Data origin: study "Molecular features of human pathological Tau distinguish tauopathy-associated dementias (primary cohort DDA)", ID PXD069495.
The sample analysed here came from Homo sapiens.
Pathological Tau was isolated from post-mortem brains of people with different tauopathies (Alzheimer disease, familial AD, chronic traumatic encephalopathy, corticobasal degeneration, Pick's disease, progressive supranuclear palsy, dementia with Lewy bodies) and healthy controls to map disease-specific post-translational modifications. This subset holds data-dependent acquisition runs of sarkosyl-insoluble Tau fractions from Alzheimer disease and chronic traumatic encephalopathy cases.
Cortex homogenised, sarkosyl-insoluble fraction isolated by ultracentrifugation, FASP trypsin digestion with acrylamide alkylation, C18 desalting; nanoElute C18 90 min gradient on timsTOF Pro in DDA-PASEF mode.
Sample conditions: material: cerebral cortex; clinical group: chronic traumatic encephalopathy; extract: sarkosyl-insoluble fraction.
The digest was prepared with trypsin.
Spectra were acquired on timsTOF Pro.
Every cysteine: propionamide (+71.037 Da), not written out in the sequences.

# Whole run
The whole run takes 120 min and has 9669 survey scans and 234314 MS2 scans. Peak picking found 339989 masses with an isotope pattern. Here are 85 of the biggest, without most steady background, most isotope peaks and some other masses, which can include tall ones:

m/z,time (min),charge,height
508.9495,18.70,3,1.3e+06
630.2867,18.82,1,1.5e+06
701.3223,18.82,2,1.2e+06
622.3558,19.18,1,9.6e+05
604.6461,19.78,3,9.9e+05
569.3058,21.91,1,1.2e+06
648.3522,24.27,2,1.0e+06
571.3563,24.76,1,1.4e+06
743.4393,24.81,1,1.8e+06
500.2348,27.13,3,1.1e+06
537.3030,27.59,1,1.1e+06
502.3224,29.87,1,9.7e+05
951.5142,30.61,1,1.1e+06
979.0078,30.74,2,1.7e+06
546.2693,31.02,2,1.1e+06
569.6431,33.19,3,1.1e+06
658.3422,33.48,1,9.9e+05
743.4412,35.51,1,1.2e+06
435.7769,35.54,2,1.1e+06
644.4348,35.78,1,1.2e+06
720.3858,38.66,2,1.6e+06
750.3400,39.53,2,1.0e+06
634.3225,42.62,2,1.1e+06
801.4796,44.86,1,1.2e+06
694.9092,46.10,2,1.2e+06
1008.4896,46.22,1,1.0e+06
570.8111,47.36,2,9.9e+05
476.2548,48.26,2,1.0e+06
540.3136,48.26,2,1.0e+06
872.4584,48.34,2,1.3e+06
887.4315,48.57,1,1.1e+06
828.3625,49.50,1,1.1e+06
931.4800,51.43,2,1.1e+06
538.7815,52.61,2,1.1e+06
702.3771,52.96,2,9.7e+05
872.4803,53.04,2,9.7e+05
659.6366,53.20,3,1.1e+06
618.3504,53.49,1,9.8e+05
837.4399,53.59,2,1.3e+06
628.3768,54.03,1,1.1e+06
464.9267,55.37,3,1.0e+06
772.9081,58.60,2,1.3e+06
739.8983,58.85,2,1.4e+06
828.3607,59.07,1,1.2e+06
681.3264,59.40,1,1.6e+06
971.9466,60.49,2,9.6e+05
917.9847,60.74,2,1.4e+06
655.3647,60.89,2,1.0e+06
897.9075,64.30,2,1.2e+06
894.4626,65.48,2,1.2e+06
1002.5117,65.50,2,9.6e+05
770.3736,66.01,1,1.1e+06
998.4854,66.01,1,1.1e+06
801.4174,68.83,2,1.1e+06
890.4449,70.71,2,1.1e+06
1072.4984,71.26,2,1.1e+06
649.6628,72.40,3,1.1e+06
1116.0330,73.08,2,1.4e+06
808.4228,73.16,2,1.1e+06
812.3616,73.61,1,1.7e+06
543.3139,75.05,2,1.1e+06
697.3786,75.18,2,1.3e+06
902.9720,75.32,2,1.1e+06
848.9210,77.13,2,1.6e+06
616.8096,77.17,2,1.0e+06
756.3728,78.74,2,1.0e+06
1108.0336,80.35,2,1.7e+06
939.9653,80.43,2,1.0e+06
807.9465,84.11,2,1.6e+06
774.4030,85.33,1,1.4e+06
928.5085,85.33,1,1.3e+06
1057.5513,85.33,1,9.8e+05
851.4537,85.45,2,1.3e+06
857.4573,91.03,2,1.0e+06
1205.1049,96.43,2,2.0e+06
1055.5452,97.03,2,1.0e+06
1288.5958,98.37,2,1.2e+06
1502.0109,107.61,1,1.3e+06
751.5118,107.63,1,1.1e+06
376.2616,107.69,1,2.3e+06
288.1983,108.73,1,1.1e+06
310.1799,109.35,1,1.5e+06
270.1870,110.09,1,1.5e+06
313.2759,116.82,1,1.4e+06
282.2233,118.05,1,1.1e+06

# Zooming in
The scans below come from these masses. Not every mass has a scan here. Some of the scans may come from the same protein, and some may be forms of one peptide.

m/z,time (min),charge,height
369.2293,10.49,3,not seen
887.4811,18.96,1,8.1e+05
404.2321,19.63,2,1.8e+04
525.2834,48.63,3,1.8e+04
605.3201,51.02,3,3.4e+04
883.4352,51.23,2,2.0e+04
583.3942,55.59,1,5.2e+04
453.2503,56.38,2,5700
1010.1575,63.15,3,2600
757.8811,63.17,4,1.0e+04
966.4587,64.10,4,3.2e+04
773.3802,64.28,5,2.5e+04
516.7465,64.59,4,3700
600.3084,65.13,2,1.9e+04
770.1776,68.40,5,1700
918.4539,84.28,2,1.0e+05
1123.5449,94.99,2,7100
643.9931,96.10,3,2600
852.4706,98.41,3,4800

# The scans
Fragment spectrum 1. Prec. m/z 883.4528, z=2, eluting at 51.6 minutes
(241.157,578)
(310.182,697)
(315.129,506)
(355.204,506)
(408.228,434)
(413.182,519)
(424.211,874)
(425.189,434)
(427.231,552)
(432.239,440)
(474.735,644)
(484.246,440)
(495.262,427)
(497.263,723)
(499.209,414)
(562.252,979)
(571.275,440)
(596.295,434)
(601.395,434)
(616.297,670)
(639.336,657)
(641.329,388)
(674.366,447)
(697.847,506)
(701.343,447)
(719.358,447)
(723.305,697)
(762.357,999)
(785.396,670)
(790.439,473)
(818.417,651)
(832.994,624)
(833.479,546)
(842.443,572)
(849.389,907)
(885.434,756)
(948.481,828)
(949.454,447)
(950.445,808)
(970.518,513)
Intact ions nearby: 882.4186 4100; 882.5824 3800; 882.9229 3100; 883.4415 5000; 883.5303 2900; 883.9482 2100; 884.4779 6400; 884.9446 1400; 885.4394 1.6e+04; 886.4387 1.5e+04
Assigned peaks:
- y6, 762.357
- y4, 562.252
- y7, 849.389
- y8, 948.481
- b7-H2O, 616.297
- y7-CH4SO, 785.396
- b9, 818.417
- y8²⁺, 474.735
- b4-H2O, 355.204
- y3, 425.189
Call: VSSVSSSALVSSLHMM(+15.99)K
Confidence in the match: 60%
Lower-ranked matches: VSSVSSSALVSSLHM(+15.99)MK, probability 30%
The fragments leave the site open.
Source protein: Coatomer subunit gamma-2 (COPG2, Q9UBF2)

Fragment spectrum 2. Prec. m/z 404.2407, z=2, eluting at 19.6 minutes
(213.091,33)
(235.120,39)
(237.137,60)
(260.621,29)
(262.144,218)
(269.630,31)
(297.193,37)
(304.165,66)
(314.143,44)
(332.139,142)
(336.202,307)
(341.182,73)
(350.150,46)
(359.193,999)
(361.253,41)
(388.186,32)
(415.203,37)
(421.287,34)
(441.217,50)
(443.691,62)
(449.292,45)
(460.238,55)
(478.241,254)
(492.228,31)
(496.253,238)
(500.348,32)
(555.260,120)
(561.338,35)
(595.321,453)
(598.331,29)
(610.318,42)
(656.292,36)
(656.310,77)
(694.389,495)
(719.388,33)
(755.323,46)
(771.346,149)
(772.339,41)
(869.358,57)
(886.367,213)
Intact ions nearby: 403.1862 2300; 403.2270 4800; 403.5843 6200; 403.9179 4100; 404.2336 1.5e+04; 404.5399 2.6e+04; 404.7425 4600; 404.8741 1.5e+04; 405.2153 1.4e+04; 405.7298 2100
Assigned peaks:
- y3, 359.193
- y6, 694.389
- y5, 595.321
- internal VVH, 336.202
- y4-H2O, 478.241
- y4, 496.253
- y2, 262.144
- y3-H2O, 341.182
- internal VH, 237.137
- b4, 449.292
- internal HP, 235.120
Call: LVVHPDK
Confidence in the match: 99%
Lower-ranked matches: none
Source protein: Auxilin (DNAJC6, O75061)

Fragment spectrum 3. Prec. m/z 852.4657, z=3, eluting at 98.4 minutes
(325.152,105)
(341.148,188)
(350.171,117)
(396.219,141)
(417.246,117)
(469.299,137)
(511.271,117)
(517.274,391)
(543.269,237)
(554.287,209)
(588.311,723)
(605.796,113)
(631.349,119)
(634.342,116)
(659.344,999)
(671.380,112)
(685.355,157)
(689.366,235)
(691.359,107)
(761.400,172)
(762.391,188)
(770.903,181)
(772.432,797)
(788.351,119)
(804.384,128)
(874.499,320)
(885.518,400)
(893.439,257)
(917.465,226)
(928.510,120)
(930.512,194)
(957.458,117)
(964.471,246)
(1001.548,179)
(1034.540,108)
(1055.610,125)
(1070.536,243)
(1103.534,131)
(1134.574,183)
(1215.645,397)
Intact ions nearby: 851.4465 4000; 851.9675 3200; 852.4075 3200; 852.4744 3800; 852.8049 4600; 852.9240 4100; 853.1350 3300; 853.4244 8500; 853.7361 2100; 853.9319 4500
Assigned peaks:
- y9, 659.344
- y10, 772.432
- y8, 588.311
- y11, 885.518
- b11, 1215.645
- y7, 517.274
- b6, 689.366
- b9, 1001.548
Call: APFPLYALQVDPSTGLLIAAGGGGAAK
Confidence in the match: 90%
Lower-ranked matches: none
Source protein: Guanine nucleotide-exchange factor SEC12 (PREB, Q9HCU5)

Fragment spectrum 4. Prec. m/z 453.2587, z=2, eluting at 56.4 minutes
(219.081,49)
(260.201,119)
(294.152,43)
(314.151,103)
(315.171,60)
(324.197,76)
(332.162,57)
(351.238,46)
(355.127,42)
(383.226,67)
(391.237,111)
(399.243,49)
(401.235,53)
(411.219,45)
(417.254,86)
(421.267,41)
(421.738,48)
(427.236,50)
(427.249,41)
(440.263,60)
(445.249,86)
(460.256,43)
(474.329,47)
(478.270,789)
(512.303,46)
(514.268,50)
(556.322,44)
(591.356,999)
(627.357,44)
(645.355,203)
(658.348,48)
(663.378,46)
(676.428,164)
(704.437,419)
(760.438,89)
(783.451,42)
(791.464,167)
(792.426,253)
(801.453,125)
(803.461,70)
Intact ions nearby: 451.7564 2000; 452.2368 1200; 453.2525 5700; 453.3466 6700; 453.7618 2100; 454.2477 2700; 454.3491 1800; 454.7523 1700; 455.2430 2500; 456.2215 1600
Assigned peaks:
- y5, 591.356
- y4, 478.270
- y6, 704.437
- y7, 791.464
- y2, 260.201
- y3, 391.237
- internal ISM-H2O, 314.151
- internal LISM, 445.249
- b3, 315.171
- internal ISM, 332.162
- internal SM, 219.081
- b4-NH3, 411.219
- y4-H2O, 460.256
Call: NSLISMLK
Confidence in the match: 99%
Lower-ranked matches: none
Source protein: P2Y purinoceptor 12 (P2RY12, Q9H244)

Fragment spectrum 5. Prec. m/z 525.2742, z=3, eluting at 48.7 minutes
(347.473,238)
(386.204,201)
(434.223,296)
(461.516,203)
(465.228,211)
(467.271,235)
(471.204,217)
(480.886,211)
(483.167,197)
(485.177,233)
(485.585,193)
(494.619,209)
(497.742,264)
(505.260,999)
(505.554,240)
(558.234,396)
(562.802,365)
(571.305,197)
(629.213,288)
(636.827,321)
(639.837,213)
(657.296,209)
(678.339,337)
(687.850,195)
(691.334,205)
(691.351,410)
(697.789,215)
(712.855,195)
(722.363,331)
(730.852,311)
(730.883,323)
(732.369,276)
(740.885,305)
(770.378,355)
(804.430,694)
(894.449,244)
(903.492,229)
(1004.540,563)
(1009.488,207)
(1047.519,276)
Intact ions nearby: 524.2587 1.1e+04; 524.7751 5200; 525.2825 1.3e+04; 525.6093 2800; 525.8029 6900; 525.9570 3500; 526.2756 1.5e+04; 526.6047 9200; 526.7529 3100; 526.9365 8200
Assigned peaks:
- y5, 505.260
- y7, 804.430
- y9, 1004.540
- b7, 770.378
- y12-H2O²⁺, 678.339
- y13-NH3²⁺, 722.363
- y11²⁺, 636.827
- y13²⁺, 730.852
- y4, 434.223
- y8, 903.492
- internal TMHT, 471.204
- y6, 691.334
- y10²⁺, 571.305
Call: LSTMHTVLWAGETK
Confidence in the match: 99%
Lower-ranked matches: none
Source protein: Auxilin (DNAJC6, O75061)

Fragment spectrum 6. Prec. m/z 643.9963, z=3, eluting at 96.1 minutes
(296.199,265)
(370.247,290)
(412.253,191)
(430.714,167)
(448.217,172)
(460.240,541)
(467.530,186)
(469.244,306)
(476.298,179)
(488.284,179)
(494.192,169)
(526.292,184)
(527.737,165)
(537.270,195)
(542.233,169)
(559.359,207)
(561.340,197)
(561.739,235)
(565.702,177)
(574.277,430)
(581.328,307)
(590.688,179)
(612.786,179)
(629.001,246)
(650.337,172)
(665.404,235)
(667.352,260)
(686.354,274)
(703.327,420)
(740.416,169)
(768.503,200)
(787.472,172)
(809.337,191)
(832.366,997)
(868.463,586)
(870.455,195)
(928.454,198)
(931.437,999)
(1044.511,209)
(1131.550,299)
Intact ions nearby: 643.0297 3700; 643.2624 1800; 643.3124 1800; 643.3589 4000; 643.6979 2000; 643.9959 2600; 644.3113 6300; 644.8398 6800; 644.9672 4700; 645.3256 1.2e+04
Assigned peaks:
- y8, 931.437
- y7, 832.366
- b8-H2O, 868.463
- y4, 460.240
- y5, 574.277
- y6, 703.327
- y10, 1131.550
- b6, 686.354
- y9, 1044.511
Call: AIVDCIISIVEENPESK
Confidence in the match: 99%
Lower-ranked matches: none
Source protein: Coatomer subunit gamma-2 (COPG2, Q9UBF2)

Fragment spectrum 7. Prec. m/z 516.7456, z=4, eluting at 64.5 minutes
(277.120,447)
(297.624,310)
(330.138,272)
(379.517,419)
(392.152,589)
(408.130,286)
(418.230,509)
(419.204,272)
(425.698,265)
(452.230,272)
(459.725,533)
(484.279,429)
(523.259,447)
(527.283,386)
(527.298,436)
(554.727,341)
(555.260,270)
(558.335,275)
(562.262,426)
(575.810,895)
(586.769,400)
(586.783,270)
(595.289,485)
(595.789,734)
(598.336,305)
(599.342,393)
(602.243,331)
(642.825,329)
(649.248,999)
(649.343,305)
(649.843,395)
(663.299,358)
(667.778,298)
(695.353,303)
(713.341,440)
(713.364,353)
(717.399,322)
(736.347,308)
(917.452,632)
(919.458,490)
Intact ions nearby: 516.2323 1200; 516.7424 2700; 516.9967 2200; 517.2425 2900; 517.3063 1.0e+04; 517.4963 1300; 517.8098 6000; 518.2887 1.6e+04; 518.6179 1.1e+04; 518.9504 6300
Assigned peaks:
- b6, 649.248
- y8, 917.452
- internal DFE, 392.152
- y11²⁺, 595.289
- y9²⁺, 523.259
- y4, 527.298
- y11-NH3²⁺, 586.769
- y6, 713.364
- y12-H2O²⁺, 642.825
- y5, 598.336
- y6-H2O, 695.353
- internal N(+0.98)AHK, 452.230
Call: AADFEDLLSGQGFN(+0.98)AHKDK
Confidence in the match: 90%
Lower-ranked matches: none
Source protein: Auxilin (DNAJC6, O75061)

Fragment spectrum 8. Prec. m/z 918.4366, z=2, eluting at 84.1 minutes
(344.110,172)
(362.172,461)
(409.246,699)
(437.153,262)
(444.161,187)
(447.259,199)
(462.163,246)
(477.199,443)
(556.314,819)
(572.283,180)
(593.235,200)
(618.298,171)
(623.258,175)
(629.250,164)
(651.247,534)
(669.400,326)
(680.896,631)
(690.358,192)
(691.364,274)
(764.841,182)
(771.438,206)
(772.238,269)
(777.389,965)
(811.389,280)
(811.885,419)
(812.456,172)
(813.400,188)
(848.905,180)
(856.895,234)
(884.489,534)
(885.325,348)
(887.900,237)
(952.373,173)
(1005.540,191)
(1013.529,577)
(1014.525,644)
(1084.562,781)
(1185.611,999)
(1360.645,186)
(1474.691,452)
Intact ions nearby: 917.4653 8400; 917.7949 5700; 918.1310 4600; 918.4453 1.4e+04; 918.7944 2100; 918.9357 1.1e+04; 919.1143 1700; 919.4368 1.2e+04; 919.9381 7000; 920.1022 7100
Assigned peaks:
- y10, 1185.611
- y4, 556.314
- y9, 1084.562
- y3, 409.246
- y8 isotope, 1014.525
- y8, 1013.529
- b5, 651.247
- y7, 884.489
- b3, 362.172
- y12, 1474.691
- b4, 477.199
- y13²⁺ isotope, 811.885
- y5, 669.400
- y13²⁺, 811.389
- internal FDC, 437.153
- internal DCTA, 462.163
- b8, 952.373
Call: DVFDCTAENTLFYVK
Confidence in the match: 99%
Lower-ranked matches: none
Source protein: P2Y purinoceptor 12 (P2RY12, Q9H244)

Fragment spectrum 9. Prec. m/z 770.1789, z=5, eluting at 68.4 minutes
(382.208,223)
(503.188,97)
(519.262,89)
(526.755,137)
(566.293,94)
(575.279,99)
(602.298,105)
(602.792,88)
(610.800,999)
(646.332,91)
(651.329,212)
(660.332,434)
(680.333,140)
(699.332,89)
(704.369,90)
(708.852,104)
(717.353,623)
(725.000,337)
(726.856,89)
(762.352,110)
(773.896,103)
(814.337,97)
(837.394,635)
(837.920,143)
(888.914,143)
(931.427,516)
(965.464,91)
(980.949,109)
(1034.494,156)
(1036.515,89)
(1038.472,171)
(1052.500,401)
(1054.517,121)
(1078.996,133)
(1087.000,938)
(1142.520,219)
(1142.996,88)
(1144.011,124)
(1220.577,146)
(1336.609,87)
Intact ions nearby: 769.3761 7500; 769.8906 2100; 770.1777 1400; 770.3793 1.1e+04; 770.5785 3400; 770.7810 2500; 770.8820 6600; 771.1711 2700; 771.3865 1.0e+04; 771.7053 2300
Assigned peaks:
- b13²⁺, 610.800
- y21²⁺, 1087.000
- y9, 837.394
- b15²⁺, 717.353
- y18²⁺, 931.427
- b14²⁺, 660.332
- b11, 1052.500
- y21³⁺, 725.000
- internal PAVN, 382.208
- y22-NH3²⁺, 1142.520
- b14-H2O²⁺, 651.329
- y20²⁺, 1038.472
- b11-H2O, 1034.494
- b13, 1220.577
- b17²⁺, 837.920
- y13²⁺, 680.333
- b11²⁺, 526.755
- y19²⁺, 980.949
- b16²⁺, 773.896
- b12²⁺, 575.279
- y11, 1036.515
Call: SPSPTVHASSTPAVNIQPDVSGGWDWHAKPGGFGMGSK
Confidence in the match: 90%
Lower-ranked matches: none
Source protein: Auxilin (DNAJC6, O75061)

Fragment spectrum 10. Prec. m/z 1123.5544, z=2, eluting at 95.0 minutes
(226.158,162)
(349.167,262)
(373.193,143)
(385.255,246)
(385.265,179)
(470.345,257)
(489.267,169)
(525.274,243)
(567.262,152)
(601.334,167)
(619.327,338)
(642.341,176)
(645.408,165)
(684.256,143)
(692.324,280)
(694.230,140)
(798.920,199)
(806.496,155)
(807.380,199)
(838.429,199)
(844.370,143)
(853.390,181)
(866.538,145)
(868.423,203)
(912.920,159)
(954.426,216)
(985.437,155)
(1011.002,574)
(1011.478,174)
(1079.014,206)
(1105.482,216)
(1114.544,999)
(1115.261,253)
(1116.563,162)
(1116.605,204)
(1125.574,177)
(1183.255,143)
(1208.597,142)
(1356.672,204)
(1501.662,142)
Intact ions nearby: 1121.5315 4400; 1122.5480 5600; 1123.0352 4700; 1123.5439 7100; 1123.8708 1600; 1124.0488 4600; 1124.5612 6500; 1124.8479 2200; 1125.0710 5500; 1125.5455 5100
Assigned peaks:
- parent-H2O²⁺, 1114.544
- y17²⁺, 1011.002
- y3, 385.255
- b8-NH3, 954.426
- b7-NH3, 853.390
- y5, 645.408
Call: QPPPCYLTAWDGSNFLPLR
Confidence in the match: 60%
Lower-ranked matches: another sequence or form, probability 40%
Source protein: Guanine nucleotide-exchange factor SEC12 (PREB, Q9HCU5), if the peptide is right

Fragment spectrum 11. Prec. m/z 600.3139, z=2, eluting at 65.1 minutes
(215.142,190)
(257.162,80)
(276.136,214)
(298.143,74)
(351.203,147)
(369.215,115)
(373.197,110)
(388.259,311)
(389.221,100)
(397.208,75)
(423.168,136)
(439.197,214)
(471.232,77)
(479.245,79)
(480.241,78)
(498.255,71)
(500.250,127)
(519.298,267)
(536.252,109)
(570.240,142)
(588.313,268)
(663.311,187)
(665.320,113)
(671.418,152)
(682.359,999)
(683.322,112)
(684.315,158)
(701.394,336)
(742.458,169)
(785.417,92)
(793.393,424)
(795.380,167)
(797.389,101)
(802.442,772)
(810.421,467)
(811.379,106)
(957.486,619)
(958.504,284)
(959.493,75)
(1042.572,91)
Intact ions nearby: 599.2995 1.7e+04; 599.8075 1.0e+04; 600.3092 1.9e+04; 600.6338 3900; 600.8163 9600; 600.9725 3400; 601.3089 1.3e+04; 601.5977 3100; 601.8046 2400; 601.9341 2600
Assigned peaks:
- y5, 682.359
- y7, 957.486
- y6, 810.421
- y6-NH3, 793.393
- y3, 388.259
- y4, 519.298
- internal FQ, 276.136
- internal FQY, 439.197
- a2, 215.142
- b5-H2O, 663.311
- internal FQYM, 570.240
- internal QYM, 423.168
- b4-H2O, 500.250
- internal QYML, 536.252
- internal LFQ, 389.221
- y2-H2O, 257.162
- y7²⁺, 479.245
Call: ELFQYMLQK
Confidence in the match: 99%
Lower-ranked matches: none
Source protein: Alpha-tubulin N-acetyltransferase 1 (ATAT1, Q5SQI0)

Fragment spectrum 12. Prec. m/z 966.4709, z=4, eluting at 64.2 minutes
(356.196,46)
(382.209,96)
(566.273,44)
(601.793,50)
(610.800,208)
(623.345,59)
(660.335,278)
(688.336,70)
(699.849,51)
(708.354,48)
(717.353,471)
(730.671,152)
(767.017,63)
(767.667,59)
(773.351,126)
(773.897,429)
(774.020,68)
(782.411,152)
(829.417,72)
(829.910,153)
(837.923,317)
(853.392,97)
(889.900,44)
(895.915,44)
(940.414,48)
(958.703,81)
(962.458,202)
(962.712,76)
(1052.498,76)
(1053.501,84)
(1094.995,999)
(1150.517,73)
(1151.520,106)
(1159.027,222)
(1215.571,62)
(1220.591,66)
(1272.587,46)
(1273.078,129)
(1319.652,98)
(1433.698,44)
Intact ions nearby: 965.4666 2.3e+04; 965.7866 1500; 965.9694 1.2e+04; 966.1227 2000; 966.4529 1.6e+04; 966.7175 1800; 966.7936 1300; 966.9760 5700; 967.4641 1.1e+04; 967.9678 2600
Against scan 9, this peptide measures about 16.00 Da heavier. Shared peaks include scan 9's b11, b13, b13²⁺, b14²⁺, b15²⁺, b16²⁺ and b17²⁺. Moved by the same mass, divided by the ion's charge: that scan's y9 to 853.392, y13²⁺ to 688.336, y21²⁺ to 1094.995.
Assigned peaks:
- y21²⁺, 1094.995
- b15²⁺, 717.353
- b16²⁺, 773.897
- b17²⁺, 837.923
- b14²⁺, 660.335
- y22²⁺, 1159.027
- b13²⁺, 610.800
- y24²⁺ isotope, 1273.078
- b14, 1319.652
- y9, 853.392
- internal PAVN, 382.209
- b11 isotope, 1053.501
- b11, 1052.498
- y22-NH3²⁺, 1150.517
- b17-NH3²⁺, 829.417
- y13²⁺, 688.336
- b13, 1220.591
- y23²⁺, 1215.571
- b13-H2O²⁺, 601.793
- b15-H2O²⁺, 708.354
- y24²⁺, 1272.587
- internal NIQ, 356.196
- b12-H2O²⁺, 566.273
- y17²⁺, 895.915
- b15, 1433.698
Call: SPSPTVHASSTPAVNIQPDVSGGWDWHAKPGGFGM(+15.99)GSK
Confidence in the match: 60%
Lower-ranked matches: another sequence or form, probability 40%
Source protein: Auxilin (DNAJC6, O75061), if the peptide is right

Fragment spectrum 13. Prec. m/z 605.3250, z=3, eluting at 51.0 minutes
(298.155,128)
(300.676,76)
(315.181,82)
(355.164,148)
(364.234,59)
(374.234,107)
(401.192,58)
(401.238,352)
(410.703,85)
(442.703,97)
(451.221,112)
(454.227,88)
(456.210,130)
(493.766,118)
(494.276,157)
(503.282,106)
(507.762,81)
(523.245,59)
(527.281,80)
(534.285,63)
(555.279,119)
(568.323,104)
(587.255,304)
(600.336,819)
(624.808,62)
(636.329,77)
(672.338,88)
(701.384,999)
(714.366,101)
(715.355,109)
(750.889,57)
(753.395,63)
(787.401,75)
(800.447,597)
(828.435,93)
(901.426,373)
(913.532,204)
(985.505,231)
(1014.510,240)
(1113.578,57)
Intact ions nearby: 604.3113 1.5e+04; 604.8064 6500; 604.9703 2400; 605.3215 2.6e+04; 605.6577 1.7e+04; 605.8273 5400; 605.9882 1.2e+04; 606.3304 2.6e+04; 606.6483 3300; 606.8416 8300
Assigned peaks:
- y6, 701.384
- y5, 600.336
- y7, 800.447
- b8, 901.426
- b9, 1014.510
- y8, 913.532
- b4-NH3, 494.276
- internal PEQ, 355.164
- internal TPEQ, 456.210
- b2-NH3, 298.155
- b8²⁺, 451.221
- b6, 715.355
- y3, 374.234
- y4, 503.282
- b5, 568.323
- b8-NH3²⁺, 442.703
- internal PEQV, 454.227
- b2, 315.181
- b9²⁺, 507.762
- y5²⁺, 300.676
- b10, 1113.578
Call: WKPVGM(+15.99)ADLVTPEQVK
Confidence in the match: 99%
Lower-ranked matches: none
Source protein: Auxilin (DNAJC6, O75061)

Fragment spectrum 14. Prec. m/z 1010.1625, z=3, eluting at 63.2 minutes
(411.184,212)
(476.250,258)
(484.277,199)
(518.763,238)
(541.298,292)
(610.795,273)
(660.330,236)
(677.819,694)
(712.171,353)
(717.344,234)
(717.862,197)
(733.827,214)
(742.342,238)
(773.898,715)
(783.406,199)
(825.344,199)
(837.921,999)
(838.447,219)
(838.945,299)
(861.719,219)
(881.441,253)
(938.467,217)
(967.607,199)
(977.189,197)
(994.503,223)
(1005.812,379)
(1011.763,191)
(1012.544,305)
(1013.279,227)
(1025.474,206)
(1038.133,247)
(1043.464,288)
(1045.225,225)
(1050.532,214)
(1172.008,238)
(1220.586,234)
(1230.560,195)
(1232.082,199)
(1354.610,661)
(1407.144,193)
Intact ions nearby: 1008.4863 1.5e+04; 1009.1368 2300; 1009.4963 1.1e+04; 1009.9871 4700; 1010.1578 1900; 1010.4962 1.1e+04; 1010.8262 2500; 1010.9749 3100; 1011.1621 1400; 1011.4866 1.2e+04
Against scan 9, the neutral mass is about 818.39 Da lighter. Recurring here: scan 9's b13, b13²⁺, b14²⁺, b15²⁺, b16²⁺ and b17²⁺.
Assigned peaks:
- b17²⁺, 837.921
- b16²⁺, 773.898
- y12, 1354.610
- y9, 1043.464
- b13²⁺, 610.795
- b14²⁺, 660.330
- b15²⁺, 717.344
- b13, 1220.586
Call: SPSPTVHASSTPAVNIQPDVSGGWDWHAK
Confidence in the match: 90%
Lower-ranked matches: none
Source protein: Auxilin (DNAJC6, O75061)

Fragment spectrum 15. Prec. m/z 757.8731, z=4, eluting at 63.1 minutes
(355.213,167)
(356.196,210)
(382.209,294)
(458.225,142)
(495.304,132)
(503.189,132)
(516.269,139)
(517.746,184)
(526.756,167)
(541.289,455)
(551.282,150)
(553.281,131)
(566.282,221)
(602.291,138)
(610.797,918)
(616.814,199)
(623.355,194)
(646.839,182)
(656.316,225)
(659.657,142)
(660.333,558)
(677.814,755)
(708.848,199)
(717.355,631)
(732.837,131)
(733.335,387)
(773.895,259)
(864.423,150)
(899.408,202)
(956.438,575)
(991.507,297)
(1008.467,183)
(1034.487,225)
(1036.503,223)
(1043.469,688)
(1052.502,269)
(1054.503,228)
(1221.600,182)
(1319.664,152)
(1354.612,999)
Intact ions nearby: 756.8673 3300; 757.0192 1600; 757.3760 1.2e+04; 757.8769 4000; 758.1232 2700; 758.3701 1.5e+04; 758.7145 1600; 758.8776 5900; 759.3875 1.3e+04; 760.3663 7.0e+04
Same neutral mass as scan 14, at another charge and at about the same time. The peaks in common include that scan's b13²⁺, b14²⁺, b15²⁺, b16²⁺, y9 and y12.
Assigned peaks:
- y12, 1354.612
- b13²⁺, 610.797
- y12²⁺, 677.814
- y9, 1043.469
- b15²⁺, 717.355
- y8, 956.438
- b14²⁺, 660.333
- y4, 541.289
- y13-NH3²⁺, 733.335
- internal PAVN, 382.209
- b11, 1052.502
- b16²⁺, 773.895
- y5, 656.316
- b11-H2O, 1034.487
- b12-H2O²⁺, 566.282
- y7, 899.408
- b15-NH3²⁺, 708.848
- internal PAVNIQ, 623.355
- b11-H2O²⁺, 517.746
- b11²⁺, 526.756
- y3, 355.213
- b14, 1319.664
- b9, 864.423
- b6-H2O, 551.282
- y18³⁺, 659.657
- y13-H2O²⁺, 732.837
Call: SPSPTVHASSTPAVNIQPDVSGGWDWHAK
Confidence in the match: 90%
Lower-ranked matches: none
Source protein: Auxilin (DNAJC6, O75061)

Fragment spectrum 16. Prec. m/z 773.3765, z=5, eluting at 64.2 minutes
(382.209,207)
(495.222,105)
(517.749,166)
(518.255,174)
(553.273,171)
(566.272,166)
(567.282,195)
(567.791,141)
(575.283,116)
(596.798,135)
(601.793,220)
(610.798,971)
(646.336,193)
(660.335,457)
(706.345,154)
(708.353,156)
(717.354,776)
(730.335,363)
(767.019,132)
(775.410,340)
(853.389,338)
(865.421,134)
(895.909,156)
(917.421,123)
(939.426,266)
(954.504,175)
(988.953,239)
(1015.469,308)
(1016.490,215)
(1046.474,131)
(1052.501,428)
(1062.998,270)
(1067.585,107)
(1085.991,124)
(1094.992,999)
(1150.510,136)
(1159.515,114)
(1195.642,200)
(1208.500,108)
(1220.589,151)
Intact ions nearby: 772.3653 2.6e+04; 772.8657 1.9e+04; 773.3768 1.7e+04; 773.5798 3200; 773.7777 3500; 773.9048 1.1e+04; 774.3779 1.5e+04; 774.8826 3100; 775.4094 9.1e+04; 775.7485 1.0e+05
Relative to scan 9, this peptide measures about 15.99 Da heavier. The peaks in common include scan 9's b11, b12²⁺, b13, b13²⁺, b14²⁺ and b15²⁺. Moved by the same mass, divided by the ion's charge: scan 9's y9 to 853.389, y18²⁺ to 939.426, y19²⁺ to 988.953, y20²⁺ to 1046.474, y21²⁺ to 1094.992.
Assigned peaks:
- y21²⁺, 1094.992
- b13²⁺, 610.798
- b15²⁺, 717.354
- b14²⁺, 660.335
- b11, 1052.501
- y21³⁺, 730.335
- y9, 853.389
- y21-CH4SO²⁺, 1062.998
- y18²⁺, 939.426
- y19²⁺, 988.953
- b13-H2O²⁺, 601.793
- internal PAVN, 382.209
- y11-NH3²⁺, 518.255
- b12-H2O²⁺, 566.272
- b11-H2O²⁺, 517.749
- b15-H2O²⁺, 708.353
- y17²⁺, 895.909
- b7, 706.345
- b13, 1220.589
- y22-NH3²⁺, 1150.510
- y20²⁺, 1046.474
- y21-H2O²⁺, 1085.991
- b12²⁺, 575.283
- y5, 495.222
Call: SPSPTVHASSTPAVNIQPDVSGGWDWHAKPGGFGM(+15.99)GSK
Confidence in the match: 90%
Lower-ranked matches: none
Source protein: Auxilin (DNAJC6, O75061)

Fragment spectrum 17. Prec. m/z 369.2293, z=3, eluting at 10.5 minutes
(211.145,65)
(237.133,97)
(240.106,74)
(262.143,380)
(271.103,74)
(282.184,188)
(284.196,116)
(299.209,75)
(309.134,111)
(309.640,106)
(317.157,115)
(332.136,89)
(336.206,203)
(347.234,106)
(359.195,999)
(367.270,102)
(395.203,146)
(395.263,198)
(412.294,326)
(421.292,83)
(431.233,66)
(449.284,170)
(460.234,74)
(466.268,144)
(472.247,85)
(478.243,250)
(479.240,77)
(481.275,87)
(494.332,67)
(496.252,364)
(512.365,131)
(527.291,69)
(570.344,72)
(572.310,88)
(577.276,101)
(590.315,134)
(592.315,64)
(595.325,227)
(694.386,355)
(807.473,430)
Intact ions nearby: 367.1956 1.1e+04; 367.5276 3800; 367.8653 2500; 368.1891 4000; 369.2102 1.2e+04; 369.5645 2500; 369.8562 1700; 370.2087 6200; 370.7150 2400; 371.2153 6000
Compared with scan 2, the neutral mass is about 298.20 Da heavier. The peaks in common include that scan's y2, y3, y4, y5 and y6.
Assigned peaks:
- y3, 359.195
- y7, 807.473
- y2, 262.143
- y4, 496.252
- y6, 694.386
- b4, 412.294
- y4-H2O, 478.243
- y5, 595.325
- internal VVH, 336.206
- b4-NH3, 395.263
- b3-NH3, 282.184
- internal AVL, 284.196
- b3, 299.209
- b5-NH3, 494.332
Call: KAVLVVHPDK
Confidence in the match: 99%
Lower-ranked matches: none
Source protein: Auxilin (DNAJC6, O75061)

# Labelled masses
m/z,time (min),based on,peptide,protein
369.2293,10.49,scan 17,KAVLVVHPDK,DNAJC6
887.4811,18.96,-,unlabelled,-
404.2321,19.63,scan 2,LVVHPDK,DNAJC6
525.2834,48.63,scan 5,LSTMHTVLWAGETK,DNAJC6
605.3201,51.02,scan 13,WKPVGM(+15.99)ADLVTPEQVK,DNAJC6
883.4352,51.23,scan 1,VSSVSSSALVSSLHMM(+15.99)K (site uncertain),COPG2
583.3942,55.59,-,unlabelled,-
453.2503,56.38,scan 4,NSLISMLK,P2RY12
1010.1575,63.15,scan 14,SPSPTVHASSTPAVNIQPDVSGGWDWHAK,DNAJC6
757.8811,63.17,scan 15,SPSPTVHASSTPAVNIQPDVSGGWDWHAK,DNAJC6
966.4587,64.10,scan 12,SPSPTVHASSTPAVNIQPDVSGGWDWHAKPGGFGM(+15.99)GSK (uncertain),"DNAJC6, if the peptide is right"
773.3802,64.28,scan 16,SPSPTVHASSTPAVNIQPDVSGGWDWHAKPGGFGM(+15.99)GSK,DNAJC6
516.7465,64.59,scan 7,AADFEDLLSGQGFN(+0.98)AHKDK,DNAJC6
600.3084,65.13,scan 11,ELFQYMLQK,ATAT1
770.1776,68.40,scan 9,SPSPTVHASSTPAVNIQPDVSGGWDWHAKPGGFGMGSK,DNAJC6
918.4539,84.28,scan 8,DVFDCTAENTLFYVK,P2RY12
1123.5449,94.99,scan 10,QPPPCYLTAWDGSNFLPLR (uncertain),"PREB, if the peptide is right"
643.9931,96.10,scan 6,AIVDCIISIVEENPESK,COPG2
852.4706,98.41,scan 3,APFPLYALQVDPSTGLLIAAGGGGAAK,PREB

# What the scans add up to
- Scans 1 and 6: 2 peptides of Coatomer subunit gamma-2 (COPG2, Q9UBF2). These scans cover residues 152-168 and 416-432 of its 871 residues.
- Scans 2, 5, 7, 9, 13, 14, 15, 16 and 17: 7 peptides of Auxilin (DNAJC6, O75061). These scans cover residues 616-653, 779-797, 837-866 and 871-880 of its 913 residues. Scan 12 may belong here too.
- Scans 4 and 8: 2 peptides of P2Y purinoceptor 12 (P2RY12, Q9H244). These scans cover residues 266-280 and 307-314 of its 342 residues.